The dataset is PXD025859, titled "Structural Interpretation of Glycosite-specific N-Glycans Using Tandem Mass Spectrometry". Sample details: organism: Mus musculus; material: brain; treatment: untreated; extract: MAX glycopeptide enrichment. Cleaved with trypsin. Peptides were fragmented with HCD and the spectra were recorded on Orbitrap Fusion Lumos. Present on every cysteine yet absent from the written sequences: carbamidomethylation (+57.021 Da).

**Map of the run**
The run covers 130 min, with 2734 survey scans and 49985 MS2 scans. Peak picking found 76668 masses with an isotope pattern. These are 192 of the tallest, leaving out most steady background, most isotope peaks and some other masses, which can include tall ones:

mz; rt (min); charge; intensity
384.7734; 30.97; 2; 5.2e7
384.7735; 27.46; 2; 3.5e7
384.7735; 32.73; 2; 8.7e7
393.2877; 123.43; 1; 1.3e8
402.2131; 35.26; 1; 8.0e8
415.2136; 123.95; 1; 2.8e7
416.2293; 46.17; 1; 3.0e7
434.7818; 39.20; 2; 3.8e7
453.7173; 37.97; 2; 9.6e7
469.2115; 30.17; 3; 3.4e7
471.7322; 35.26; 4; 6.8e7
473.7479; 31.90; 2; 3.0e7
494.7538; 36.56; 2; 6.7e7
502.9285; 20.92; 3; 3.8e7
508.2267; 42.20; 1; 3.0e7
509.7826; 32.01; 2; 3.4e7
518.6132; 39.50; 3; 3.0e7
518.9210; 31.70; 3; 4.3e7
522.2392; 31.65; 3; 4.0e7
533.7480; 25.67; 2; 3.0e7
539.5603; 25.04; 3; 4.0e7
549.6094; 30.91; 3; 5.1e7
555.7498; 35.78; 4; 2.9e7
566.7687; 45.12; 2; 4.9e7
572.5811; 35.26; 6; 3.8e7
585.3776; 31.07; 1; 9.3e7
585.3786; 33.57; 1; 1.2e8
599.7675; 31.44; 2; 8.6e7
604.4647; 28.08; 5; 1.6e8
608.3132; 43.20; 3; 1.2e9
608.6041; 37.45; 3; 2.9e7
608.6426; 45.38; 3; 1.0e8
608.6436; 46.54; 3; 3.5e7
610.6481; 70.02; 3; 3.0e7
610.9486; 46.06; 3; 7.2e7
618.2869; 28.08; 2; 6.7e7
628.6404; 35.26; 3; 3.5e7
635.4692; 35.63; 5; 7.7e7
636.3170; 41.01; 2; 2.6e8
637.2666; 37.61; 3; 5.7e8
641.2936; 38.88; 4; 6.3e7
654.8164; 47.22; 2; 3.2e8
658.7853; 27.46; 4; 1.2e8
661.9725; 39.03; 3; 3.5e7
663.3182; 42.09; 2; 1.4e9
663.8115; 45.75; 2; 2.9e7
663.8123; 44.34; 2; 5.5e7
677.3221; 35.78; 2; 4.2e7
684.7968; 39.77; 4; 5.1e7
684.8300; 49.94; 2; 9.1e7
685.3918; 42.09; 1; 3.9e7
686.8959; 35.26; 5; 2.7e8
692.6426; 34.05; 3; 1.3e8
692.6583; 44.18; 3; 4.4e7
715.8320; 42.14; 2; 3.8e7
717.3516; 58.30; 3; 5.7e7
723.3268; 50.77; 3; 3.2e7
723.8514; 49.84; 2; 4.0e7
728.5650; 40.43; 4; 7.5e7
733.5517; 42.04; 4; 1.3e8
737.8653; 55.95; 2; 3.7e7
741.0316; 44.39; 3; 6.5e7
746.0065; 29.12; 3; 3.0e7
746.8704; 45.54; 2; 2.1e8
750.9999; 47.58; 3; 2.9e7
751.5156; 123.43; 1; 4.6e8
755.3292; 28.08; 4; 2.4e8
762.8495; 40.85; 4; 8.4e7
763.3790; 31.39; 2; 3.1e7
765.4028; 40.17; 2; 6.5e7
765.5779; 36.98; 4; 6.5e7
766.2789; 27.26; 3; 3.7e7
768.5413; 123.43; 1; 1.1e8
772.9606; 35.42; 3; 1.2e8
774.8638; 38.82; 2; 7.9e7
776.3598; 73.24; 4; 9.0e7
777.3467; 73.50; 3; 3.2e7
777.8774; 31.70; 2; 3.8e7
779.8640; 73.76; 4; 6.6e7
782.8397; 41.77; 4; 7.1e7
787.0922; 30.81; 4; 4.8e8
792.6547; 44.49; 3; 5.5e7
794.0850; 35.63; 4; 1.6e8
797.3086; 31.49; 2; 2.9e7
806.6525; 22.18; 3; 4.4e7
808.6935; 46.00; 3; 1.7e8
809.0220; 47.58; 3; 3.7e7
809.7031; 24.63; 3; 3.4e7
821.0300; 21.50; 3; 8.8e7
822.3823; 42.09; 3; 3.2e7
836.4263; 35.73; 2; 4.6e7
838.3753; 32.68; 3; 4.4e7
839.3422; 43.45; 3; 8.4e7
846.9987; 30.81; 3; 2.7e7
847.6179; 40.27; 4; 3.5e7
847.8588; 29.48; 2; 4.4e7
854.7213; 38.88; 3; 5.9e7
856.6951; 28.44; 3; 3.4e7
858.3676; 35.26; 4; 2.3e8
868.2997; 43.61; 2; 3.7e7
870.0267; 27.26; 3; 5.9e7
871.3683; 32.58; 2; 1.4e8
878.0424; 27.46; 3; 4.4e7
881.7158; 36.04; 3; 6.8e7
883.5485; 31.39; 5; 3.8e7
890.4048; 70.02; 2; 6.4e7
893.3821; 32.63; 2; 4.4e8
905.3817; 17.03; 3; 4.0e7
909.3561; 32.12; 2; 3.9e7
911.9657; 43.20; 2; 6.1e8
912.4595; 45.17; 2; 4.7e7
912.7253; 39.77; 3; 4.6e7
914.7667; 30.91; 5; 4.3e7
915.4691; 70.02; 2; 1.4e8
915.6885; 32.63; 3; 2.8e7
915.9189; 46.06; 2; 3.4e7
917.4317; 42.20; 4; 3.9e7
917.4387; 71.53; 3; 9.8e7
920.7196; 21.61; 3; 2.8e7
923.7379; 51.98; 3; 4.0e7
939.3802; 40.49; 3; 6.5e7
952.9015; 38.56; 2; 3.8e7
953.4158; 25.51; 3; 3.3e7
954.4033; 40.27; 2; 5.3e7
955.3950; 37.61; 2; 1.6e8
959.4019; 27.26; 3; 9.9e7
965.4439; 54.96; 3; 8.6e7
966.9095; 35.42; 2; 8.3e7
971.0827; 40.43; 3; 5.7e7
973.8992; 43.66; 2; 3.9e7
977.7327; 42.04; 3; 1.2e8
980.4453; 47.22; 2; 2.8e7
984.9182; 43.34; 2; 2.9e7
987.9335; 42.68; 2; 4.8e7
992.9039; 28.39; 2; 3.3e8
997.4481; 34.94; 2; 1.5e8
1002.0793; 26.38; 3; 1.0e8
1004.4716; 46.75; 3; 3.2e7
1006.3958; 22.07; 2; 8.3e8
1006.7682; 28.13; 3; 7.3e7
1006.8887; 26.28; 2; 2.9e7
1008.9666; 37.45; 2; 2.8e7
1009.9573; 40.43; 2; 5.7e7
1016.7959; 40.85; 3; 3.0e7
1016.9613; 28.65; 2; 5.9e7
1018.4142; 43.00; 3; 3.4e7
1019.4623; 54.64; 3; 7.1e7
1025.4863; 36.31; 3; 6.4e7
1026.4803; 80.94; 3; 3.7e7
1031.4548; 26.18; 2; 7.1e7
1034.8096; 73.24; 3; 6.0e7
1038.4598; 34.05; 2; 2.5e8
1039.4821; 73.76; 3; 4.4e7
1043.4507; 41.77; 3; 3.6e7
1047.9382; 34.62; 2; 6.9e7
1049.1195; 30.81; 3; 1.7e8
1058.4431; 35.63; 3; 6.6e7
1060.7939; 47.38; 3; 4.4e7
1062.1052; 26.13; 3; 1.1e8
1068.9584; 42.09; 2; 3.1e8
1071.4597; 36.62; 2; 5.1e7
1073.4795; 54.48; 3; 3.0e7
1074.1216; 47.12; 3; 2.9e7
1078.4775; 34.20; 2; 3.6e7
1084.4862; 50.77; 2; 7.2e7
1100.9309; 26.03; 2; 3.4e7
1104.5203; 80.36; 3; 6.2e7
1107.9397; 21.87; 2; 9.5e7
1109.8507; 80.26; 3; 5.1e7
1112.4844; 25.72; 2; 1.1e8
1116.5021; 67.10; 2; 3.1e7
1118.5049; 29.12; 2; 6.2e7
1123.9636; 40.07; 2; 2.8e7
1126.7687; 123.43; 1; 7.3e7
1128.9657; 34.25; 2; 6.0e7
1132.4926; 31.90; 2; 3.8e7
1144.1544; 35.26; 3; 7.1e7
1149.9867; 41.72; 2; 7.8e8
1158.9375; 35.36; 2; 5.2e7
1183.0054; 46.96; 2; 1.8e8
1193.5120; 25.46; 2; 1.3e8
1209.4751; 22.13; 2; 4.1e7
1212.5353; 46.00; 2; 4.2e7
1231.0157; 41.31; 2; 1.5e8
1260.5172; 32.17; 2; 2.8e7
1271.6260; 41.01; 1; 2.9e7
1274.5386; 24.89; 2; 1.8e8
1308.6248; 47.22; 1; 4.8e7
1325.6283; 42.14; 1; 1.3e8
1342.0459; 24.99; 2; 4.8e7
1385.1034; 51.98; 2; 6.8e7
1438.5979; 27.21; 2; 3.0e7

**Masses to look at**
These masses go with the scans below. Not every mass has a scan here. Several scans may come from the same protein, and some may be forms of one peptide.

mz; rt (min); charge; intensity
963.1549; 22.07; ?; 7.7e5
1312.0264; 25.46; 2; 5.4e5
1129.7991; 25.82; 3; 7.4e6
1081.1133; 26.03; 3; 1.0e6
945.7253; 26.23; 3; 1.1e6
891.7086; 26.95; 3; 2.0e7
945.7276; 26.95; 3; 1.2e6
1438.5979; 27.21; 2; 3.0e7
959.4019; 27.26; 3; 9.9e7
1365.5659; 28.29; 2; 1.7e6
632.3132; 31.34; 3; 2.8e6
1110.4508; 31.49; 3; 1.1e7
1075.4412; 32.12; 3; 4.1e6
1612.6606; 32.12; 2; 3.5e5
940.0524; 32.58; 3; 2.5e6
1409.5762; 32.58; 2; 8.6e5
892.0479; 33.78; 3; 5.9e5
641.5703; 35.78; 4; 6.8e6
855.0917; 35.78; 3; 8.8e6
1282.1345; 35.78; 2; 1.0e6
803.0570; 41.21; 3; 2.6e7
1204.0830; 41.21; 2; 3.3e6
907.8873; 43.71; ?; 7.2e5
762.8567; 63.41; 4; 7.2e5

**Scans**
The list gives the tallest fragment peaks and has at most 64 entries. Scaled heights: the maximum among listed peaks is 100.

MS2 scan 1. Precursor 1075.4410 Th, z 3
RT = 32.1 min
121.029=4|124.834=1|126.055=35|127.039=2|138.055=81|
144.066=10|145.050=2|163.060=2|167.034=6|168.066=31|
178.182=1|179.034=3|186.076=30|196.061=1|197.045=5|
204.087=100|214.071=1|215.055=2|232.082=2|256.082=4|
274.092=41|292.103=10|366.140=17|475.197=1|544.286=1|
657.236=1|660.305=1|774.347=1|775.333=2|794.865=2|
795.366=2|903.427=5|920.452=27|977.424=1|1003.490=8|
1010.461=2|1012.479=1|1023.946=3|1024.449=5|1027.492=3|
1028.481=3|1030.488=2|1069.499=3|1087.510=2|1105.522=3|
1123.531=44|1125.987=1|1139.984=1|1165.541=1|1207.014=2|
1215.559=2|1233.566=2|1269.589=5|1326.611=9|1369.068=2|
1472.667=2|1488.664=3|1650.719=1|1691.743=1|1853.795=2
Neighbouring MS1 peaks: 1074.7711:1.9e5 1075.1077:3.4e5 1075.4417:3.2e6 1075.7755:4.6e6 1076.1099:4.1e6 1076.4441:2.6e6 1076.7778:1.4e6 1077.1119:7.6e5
Fragment ions: 660.31 b6, 774.35 b7 +N, 475.20 y4-17, 138.06 oxonium HexNAc fragment, 144.07 oxonium HexNAc fragment, 168.07 oxonium HexNAc-2H2O, 186.08 oxonium HexNAc-H2O, 204.09 oxonium HexNAc, 274.09 oxonium NeuAc-H2O, 292.10 oxonium NeuAc, 366.14 oxonium HexHexNAc, 657.24 oxonium HexHexNAcNeuAc, 920.45 Y0, 1123.53 Y1, 1269.59 Y1+Fuc, 1326.61 Y2, 1472.67 Y2+Fuc, 1488.66 Y3, 1650.72 Y4
ID: LSVECAN[+2303.8409]K 90%

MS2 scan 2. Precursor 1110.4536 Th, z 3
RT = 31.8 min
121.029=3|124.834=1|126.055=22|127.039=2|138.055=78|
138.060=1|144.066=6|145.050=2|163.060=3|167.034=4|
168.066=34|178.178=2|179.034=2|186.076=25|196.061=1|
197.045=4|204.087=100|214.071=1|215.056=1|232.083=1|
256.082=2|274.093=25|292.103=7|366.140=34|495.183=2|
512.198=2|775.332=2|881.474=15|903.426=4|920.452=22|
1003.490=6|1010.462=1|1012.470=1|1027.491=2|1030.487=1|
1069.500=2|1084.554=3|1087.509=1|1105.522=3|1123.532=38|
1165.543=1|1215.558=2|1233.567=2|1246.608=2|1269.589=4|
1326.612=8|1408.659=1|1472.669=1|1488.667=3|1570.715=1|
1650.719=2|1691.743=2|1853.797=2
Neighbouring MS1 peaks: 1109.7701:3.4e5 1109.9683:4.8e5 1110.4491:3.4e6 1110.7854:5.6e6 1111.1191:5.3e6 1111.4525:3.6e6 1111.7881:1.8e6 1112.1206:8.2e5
Fragment ions: no ion series assigned
ID: unassigned

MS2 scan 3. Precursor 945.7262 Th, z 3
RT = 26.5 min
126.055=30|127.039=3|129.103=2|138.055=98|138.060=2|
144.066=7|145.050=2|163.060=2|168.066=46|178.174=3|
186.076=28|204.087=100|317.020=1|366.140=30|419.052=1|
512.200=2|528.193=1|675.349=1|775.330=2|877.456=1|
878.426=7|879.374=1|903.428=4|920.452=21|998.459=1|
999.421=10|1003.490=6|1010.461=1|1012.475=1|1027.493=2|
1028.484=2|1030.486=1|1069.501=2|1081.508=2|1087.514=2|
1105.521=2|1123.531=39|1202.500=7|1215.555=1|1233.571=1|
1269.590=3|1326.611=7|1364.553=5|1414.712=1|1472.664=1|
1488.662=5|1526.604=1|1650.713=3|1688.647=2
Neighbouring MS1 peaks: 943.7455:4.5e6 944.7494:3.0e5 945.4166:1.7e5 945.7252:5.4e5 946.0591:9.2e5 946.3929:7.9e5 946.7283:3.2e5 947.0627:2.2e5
Fragment ions: no ion series assigned
ID: not identified

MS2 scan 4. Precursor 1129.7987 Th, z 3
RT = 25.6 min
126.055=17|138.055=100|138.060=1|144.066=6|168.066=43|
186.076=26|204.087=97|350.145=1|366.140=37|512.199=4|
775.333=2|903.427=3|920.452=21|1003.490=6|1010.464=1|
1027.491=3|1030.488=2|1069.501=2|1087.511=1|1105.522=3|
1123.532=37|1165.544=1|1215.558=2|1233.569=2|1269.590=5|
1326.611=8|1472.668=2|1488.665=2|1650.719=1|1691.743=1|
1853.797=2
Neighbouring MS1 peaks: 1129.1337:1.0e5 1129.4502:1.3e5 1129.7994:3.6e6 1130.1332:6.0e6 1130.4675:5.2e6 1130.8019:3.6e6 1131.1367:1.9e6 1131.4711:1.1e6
Fragment ions: no ion series assigned
ID: unassigned

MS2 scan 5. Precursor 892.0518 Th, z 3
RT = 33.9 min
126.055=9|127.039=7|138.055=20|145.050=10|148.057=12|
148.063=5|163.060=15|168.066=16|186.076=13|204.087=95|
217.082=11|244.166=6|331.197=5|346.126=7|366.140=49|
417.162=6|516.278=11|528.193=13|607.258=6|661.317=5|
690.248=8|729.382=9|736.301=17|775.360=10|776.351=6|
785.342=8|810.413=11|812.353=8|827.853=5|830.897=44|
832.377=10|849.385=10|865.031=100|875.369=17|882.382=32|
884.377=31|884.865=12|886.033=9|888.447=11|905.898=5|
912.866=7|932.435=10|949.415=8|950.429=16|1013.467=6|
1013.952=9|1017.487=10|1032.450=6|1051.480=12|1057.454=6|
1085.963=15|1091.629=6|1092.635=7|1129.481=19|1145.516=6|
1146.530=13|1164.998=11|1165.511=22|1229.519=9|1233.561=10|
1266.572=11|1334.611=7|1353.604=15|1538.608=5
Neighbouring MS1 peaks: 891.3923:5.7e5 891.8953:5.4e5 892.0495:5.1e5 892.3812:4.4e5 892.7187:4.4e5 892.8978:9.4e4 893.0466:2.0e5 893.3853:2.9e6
Fragment ions: 827.85 y17^2+, 905.90 y19^2+ +GV, 949.42 y20^2+ +S, 1057.45 y22^2+ +SE, 1085.96 y23^2+ +G, 1129.48 y24^2+ +S, 1165.00 y25^2+ +A, 1229.52 y26^2+ +E, 217.08 b2 +SE, 346.13 b3 +E, 417.16 b4 +A, 886.03 precursor-18^3+
ID: SEEASGSESGVSSSSGDGPSAGSEMDKR 90%
Probable co-eluting peptide: SASSDTSEELNSQDSPK, 2+, precursor 891.39. Ions: 244.17 y2, 331.20 y3, 661.32 y6, 775.36 y7, 888.45 y8, 1017.49 y9, 1146.53 y10, 1233.56 y11, 1334.61 y12, 1538.61 b15

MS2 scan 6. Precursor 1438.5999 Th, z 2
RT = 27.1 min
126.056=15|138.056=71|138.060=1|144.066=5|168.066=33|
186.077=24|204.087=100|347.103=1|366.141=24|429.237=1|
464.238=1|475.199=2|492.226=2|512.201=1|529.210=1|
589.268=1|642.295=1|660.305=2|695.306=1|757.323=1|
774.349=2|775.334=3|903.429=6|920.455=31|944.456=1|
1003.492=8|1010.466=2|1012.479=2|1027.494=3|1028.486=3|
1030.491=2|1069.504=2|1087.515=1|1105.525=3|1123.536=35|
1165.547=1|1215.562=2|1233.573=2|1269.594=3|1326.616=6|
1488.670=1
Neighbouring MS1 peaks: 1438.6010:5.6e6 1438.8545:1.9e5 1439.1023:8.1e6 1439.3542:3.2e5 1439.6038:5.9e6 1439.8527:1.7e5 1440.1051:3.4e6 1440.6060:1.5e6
Fragment ions: 492.23 y4, 429.24 b4, 589.27 b5 +C, 660.31 b6 +A, 774.35 b7 +N, 475.20 y4-17, 642.30 b6-18, 757.32 b7-17, 138.06 oxonium HexNAc fragment, 144.07 oxonium HexNAc fragment, 168.07 oxonium HexNAc-2H2O, 186.08 oxonium HexNAc-H2O, 204.09 oxonium HexNAc, 366.14 oxonium HexHexNAc, 512.20 oxonium HexHexNAcFuc, 920.46 Y0, 1123.54 Y1, 1269.59 Y1+Fuc, 1326.62 Y2, 1488.67 Y3
ID: LSVECANK plus an N-glycan near 1956 Da; its composition is open 90%

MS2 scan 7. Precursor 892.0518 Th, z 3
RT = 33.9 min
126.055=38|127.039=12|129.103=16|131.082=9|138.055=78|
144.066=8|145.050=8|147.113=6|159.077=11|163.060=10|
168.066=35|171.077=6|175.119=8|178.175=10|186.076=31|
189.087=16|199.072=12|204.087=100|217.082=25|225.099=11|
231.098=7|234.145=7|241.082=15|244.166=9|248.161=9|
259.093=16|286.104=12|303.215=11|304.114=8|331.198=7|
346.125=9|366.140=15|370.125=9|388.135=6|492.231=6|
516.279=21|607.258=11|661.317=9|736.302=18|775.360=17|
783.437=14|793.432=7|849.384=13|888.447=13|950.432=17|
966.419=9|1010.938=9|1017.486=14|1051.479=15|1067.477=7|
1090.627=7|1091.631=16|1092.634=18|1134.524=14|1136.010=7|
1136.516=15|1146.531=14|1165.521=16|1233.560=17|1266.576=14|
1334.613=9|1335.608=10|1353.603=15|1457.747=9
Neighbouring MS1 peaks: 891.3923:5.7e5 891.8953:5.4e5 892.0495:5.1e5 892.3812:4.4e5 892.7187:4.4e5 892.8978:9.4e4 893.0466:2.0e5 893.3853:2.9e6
Fragment ions: 175.12 y1 +R, 303.22 y2 +K, 1134.52 y11, 217.08 b2 +SE, 346.13 b3 +E, 199.07 b2-18, 189.09 a2
ID: SEEASGSESGVSSSSGDGPSAGSEMDKR 60%; or another sequence or form 40%
Probable co-eluting peptide: SASSDTSEELNSQDSPK, 2+, precursor 891.39. Ions: 147.11 y1, 159.08 b2, 244.17 y2, 331.20 y3, 661.32 y6, 775.36 y7, 888.45 y8, 1017.49 y9, 1146.53 y10, 1233.56 y11, 1334.61 y12

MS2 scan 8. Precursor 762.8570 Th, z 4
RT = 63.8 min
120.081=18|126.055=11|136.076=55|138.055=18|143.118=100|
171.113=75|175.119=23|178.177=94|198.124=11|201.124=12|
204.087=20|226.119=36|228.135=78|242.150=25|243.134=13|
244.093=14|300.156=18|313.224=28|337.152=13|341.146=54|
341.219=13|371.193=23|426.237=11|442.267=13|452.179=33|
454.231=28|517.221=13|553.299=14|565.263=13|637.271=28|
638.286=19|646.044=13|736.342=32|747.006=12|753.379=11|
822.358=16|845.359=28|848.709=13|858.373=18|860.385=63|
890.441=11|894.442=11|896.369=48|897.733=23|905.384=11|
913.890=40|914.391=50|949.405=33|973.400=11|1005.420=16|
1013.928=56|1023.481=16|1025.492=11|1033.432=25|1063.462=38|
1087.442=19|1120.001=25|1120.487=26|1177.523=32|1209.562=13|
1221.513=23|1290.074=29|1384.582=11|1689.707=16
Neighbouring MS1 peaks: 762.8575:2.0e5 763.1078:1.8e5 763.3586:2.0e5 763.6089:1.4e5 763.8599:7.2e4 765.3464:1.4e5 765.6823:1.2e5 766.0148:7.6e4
Fragment ions: 175.12 y1 +R, 637.27 y5, 736.34 y6 +V, 896.37 y7 +C, 1033.43 y8 +H, 517.22 y8^2+, 1221.51 y10 +TS, 1384.58 y11 +Y, 1689.71 y14 +GTF, 845.36 y14^2+, 913.89 y15^2+ +H, 949.41 y16^2+ +A, 1013.93 y17^2+ +E, 1063.46 y18^2+ +V, 1120.00 y19^2+ +L, 747.01 y19^3+, 1177.52 y20^2+ +D, 1290.07 y22^2+ +PQ, 860.39 y22^3+, 171.11 b2 +VA, 228.14 b3 +G, 341.22 b4 +L, 905.38 y15-17^2+, 1005.42 y17-17^2+, 143.12 a2, 313.22 a4, 198.12 PQ-28 internal, 226.12 PQ internal, 242.15 AGL internal, 243.13 LE internal, 244.09 QD internal, 300.16 GLE internal, 341.15 PQD internal, 371.19 AGLE internal, 454.23 PQDL internal, 553.30 PQDLV internal, 120.08 imm(F), 136.08 imm(Y), 914.39 y15^2+ isotope
ID: VAGLEPQDLVEAHGTFYTSHCVNTSCR 99%

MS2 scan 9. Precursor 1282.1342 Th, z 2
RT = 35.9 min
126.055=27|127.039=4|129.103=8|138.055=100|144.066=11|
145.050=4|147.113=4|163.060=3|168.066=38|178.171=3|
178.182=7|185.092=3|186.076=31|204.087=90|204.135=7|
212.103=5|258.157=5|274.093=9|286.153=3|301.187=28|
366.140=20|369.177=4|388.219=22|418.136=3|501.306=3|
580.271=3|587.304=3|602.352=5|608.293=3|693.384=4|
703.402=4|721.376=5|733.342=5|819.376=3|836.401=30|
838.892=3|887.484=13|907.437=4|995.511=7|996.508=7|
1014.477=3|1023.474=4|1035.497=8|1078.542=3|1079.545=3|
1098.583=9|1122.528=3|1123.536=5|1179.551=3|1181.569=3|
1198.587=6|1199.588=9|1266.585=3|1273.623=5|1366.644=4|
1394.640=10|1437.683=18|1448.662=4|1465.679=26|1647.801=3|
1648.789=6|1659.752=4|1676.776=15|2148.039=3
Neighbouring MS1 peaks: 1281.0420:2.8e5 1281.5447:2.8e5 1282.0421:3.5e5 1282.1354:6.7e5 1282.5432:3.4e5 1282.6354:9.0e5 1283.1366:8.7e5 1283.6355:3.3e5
Fragment ions: 147.11 y1 +K, 204.14 y2 +G, 301.19 y3 +P, 388.22 y4 +S, 501.31 y5 +I, 602.35 y6 +T, 703.40 y7 +T, 887.48 y9 +PS, 1098.58 y11 +PN, 286.15 b2 +RE, 608.29 b5 +HAN, 721.38 b6 +I, 836.40 b7 +D, 907.44 b8 +A, 1035.50 b9 +Q, 1122.53 b10 +S, 1179.55 b11 +G, 1266.59 b12 +S, 1394.64 b13 +Q, 1465.68 b14 +A, 733.34 b14^2+, 1676.78 b16 +PN, 838.89 b16^2+, 129.10 y1-18, 819.38 b7-17, 1448.66 b14-17, 1659.75 b16-17, 1023.47 b20-17^2+, 1123.54 b22-17^2+, 258.16 a2, 693.38 a6, 1366.64 a13, 1437.68 a14, 1648.79 a16, 1273.62 precursor-17^2+, 587.30 PSTTIS internal
ID: REHANIDAQSGSQAPNPSTTISPGK 99%

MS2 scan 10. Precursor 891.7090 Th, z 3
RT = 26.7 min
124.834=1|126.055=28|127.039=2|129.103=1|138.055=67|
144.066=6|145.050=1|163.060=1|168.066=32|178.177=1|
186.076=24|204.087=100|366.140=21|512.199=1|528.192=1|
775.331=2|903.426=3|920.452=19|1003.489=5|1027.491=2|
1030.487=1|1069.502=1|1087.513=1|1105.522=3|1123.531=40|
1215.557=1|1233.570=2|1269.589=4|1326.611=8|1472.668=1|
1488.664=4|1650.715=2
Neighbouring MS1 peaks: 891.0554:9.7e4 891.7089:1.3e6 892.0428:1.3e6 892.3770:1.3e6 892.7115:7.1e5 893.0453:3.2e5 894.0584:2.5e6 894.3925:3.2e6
Fragment ions: no ion series assigned
ID: no peptide assigned

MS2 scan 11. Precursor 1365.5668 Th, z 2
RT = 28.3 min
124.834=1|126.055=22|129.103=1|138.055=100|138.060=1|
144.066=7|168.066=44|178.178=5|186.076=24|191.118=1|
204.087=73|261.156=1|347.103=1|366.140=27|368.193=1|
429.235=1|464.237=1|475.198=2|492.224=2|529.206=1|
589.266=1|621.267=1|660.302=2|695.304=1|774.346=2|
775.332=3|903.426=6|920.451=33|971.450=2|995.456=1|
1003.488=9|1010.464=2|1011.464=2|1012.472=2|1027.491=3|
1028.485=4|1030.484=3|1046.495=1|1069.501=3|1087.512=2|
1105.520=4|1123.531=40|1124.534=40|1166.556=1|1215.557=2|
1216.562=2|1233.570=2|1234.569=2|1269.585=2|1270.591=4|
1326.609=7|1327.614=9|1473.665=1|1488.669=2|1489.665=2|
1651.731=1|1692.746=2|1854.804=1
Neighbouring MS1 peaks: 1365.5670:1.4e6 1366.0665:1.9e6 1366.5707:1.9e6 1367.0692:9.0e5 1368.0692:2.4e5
Fragment ions: 261.16 y2 +NK, 492.22 y4 +CA, 621.27 y5 +E, 429.24 b4, 589.27 b5 +C, 660.30 b6 +A, 774.35 b7 +N, 129.10 y1-18, 475.20 y4-17, 138.06 oxonium HexNAc fragment, 144.07 oxonium HexNAc fragment, 168.07 oxonium HexNAc-2H2O, 186.08 oxonium HexNAc-H2O, 204.09 oxonium HexNAc, 366.14 oxonium HexHexNAc, 920.45 Y0, 1123.53 Y1, 1269.59 Y1+Fuc, 1326.61 Y2, 1488.67 Y3, 1124.53 Y1 isotope, 1270.59 Y1+Fuc isotope, 1327.61 Y2 isotope, 1489.67 Y3 isotope
ID: LSVECAN[+1809.6661]K 90%

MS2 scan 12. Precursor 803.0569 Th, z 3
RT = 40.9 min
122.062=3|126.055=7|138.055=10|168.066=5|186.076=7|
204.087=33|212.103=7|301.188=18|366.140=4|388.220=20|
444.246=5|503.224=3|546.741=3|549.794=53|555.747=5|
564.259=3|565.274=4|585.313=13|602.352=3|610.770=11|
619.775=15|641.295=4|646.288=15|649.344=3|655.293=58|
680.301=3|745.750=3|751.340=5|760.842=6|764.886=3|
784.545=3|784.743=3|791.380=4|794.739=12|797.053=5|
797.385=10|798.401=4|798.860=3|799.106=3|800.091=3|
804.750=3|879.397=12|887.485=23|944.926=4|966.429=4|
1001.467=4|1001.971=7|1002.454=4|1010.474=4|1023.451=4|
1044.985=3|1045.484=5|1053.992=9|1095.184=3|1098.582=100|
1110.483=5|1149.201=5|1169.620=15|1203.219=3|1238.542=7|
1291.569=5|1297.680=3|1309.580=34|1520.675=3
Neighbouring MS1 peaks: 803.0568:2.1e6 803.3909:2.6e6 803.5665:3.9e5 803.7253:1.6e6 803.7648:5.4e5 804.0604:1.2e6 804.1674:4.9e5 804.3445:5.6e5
Relative to scan 9, the neutral mass is about 156.10 Da lighter. Shared peaks include that scan's y3, y4, y6, y9 and y11. Moved by the same mass: that scan's b6 to 565.27 (b5 here), b7 to 680.30 (b6 here), b8 to 751.34 (b7 here), b9 to 879.40 (b8 here), b10 to 966.43 (b9 here).
Fragment ions: 301.19 y3 +PGK, 388.22 y4 +S, 602.35 y6 +TI, 887.49 y9 +PST, 444.25 y9^2+, 1098.58 y11 +PN, 549.79 y11^2+, 1169.62 y12 +A, 585.31 y12^2+, 1297.68 y13 +Q, 649.34 y13^2+, 764.89 y16^2+ +SGS, 565.27 b5, 680.30 b6 +D, 751.34 b7 +A, 879.40 b8 +Q, 966.43 b9 +S, 1023.45 b10 +G, 1110.48 b11 +S, 555.75 b11^2+, 1238.54 b12 +Q, 619.78 b12^2+, 1309.58 b13 +A, 655.29 b13^2+, 1520.68 b15 +PN, 760.84 b15^2+, 1010.47 b20^2+, 1053.99 b21^2+ +S, 503.22 b10-18^2+, 546.74 b11-18^2+, 610.77 b12-18^2+, 1291.57 b13-18, 646.29 b13-18^2+, 944.93 b19-18^2+, 1001.47 b20-18^2+, 1044.99 b21-18^2+, 1045.48 b21-17^2+, 797.05 precursor-18^3+, 797.39 precursor-17^3+, 212.10 PN internal, 1001.97 b20-18^2+ isotope
ID: EHANIDAQSGSQAPNPSTTISPGK 99%

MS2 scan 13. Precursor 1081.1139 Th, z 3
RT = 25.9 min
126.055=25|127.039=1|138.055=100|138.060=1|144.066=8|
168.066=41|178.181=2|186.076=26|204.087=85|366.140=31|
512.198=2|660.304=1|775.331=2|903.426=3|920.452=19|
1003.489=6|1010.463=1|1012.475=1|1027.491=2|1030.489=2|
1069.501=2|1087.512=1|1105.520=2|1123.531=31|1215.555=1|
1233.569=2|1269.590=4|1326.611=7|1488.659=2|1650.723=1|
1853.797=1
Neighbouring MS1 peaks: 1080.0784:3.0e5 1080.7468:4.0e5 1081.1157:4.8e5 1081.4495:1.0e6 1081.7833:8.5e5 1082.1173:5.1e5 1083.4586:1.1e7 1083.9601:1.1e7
Fragment ions: no ion series assigned
ID: unassigned

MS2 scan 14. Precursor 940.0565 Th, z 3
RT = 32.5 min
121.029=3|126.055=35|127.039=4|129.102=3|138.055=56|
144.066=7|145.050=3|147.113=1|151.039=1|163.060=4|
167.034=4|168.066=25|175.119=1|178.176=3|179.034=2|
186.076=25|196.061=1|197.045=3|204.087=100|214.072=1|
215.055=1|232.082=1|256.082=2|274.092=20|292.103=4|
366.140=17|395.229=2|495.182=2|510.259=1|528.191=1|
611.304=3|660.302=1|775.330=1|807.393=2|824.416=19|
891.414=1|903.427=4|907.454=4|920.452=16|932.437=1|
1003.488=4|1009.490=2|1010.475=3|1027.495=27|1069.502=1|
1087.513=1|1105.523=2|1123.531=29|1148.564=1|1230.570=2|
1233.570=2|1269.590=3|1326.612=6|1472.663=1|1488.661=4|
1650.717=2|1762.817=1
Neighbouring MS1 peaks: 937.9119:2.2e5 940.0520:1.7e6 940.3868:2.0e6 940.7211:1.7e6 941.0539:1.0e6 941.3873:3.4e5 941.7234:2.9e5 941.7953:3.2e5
Fragment ions: 147.11 y1 +K, 660.30 b6, 129.10 y1-18, 138.06 oxonium HexNAc fragment, 144.07 oxonium HexNAc fragment, 168.07 oxonium HexNAc-2H2O, 186.08 oxonium HexNAc-H2O, 204.09 oxonium HexNAc, 274.09 oxonium NeuAc-H2O, 292.10 oxonium NeuAc, 366.14 oxonium HexHexNAc, 528.19 oxonium Hex2HexNAc, 920.45 Y0, 1123.53 Y1, 1269.59 Y1+Fuc, 1326.61 Y2, 1472.66 Y2+Fuc, 1488.66 Y3, 1650.72 Y4
ID: LSVECANK with an N-glycan of about 1898 Da, composition not settled 90%

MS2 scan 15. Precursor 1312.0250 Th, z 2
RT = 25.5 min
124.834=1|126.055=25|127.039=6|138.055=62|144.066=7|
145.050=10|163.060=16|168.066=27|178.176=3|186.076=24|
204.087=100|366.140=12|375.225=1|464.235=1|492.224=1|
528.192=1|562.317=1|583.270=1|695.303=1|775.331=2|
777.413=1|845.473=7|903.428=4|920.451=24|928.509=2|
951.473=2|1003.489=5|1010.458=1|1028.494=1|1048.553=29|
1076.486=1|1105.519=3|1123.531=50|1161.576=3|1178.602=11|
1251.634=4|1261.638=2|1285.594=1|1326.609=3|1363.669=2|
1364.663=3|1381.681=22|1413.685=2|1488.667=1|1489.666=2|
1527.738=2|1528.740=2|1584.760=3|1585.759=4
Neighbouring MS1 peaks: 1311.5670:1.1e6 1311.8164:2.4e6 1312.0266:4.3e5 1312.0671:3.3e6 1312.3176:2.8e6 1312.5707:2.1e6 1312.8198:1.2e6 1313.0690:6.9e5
Fragment ions: no ion series assigned
ID: unidentified

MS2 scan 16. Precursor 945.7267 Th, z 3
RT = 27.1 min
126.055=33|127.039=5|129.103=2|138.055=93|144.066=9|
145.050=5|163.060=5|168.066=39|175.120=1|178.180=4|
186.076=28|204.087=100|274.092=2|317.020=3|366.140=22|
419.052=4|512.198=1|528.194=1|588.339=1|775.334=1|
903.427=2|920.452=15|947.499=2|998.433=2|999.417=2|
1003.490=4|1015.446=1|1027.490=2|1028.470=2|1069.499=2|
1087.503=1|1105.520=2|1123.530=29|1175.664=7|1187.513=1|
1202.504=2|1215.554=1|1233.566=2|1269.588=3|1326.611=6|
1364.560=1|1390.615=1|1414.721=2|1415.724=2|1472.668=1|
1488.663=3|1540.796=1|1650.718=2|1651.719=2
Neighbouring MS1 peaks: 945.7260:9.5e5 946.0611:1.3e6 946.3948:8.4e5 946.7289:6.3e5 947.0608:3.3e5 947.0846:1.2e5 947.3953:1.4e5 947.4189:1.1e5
Fragment ions: no ion series assigned
ID: not identified

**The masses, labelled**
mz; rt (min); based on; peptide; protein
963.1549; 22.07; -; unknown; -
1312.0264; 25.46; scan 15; unknown; -
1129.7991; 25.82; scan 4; unknown; -
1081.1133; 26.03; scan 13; unknown; -
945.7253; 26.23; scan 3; unknown; -
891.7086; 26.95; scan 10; unknown; -
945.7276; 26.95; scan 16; unknown; -
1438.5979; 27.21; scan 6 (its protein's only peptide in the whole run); LSVECANK with an N-glycan of about 1956 Da, composition not settled; Syp (rests on one peptide)
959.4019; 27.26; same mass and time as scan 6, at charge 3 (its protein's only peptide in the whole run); LSVECANK with an N-glycan of about 1956 Da, composition not settled; Syp (rests on one peptide)
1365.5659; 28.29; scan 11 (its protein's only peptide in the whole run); LSVECAN[+1809.6661]K; Syp (rests on one peptide)
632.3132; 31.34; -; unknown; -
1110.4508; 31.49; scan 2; unknown; -
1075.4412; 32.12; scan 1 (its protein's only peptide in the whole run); LSVECAN[+2303.8409]K; Syp (rests on one peptide)
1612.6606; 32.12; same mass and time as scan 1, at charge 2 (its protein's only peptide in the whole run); LSVECAN[+2303.8409]K; Syp (rests on one peptide)
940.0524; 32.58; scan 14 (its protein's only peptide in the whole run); LSVECANK carrying about 1898 Da of N-glycan of unsettled composition; Syp (rests on one peptide)
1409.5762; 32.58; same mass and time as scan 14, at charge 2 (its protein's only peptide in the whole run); LSVECANK with an N-glycan of about 1898 Da, composition not settled; Syp (rests on one peptide)
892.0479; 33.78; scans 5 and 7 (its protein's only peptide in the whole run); SEEASGSESGVSSSSGDGPSAGSEMDKR; Gcc1 (rests on one peptide)
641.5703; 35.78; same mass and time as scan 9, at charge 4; REHANIDAQSGSQAPNPSTTISPGK; Sirt2
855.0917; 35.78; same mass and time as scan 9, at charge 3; REHANIDAQSGSQAPNPSTTISPGK; Sirt2
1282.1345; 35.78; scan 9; REHANIDAQSGSQAPNPSTTISPGK; Sirt2
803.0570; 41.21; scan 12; EHANIDAQSGSQAPNPSTTISPGK; Sirt2
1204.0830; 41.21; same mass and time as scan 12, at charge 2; EHANIDAQSGSQAPNPSTTISPGK; Sirt2
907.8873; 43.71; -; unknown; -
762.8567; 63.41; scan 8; VAGLEPQDLVEAHGTFYTSHCVNTSCR; Sirt2

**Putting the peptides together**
- Scans 8, 9 and 12: 3 peptides of NAD-dependent protein deacetylase sirtuin-2 (Sirt2, Q8VDQ8). These scans cover residues 175-201 and 347-371 of its 389 residues.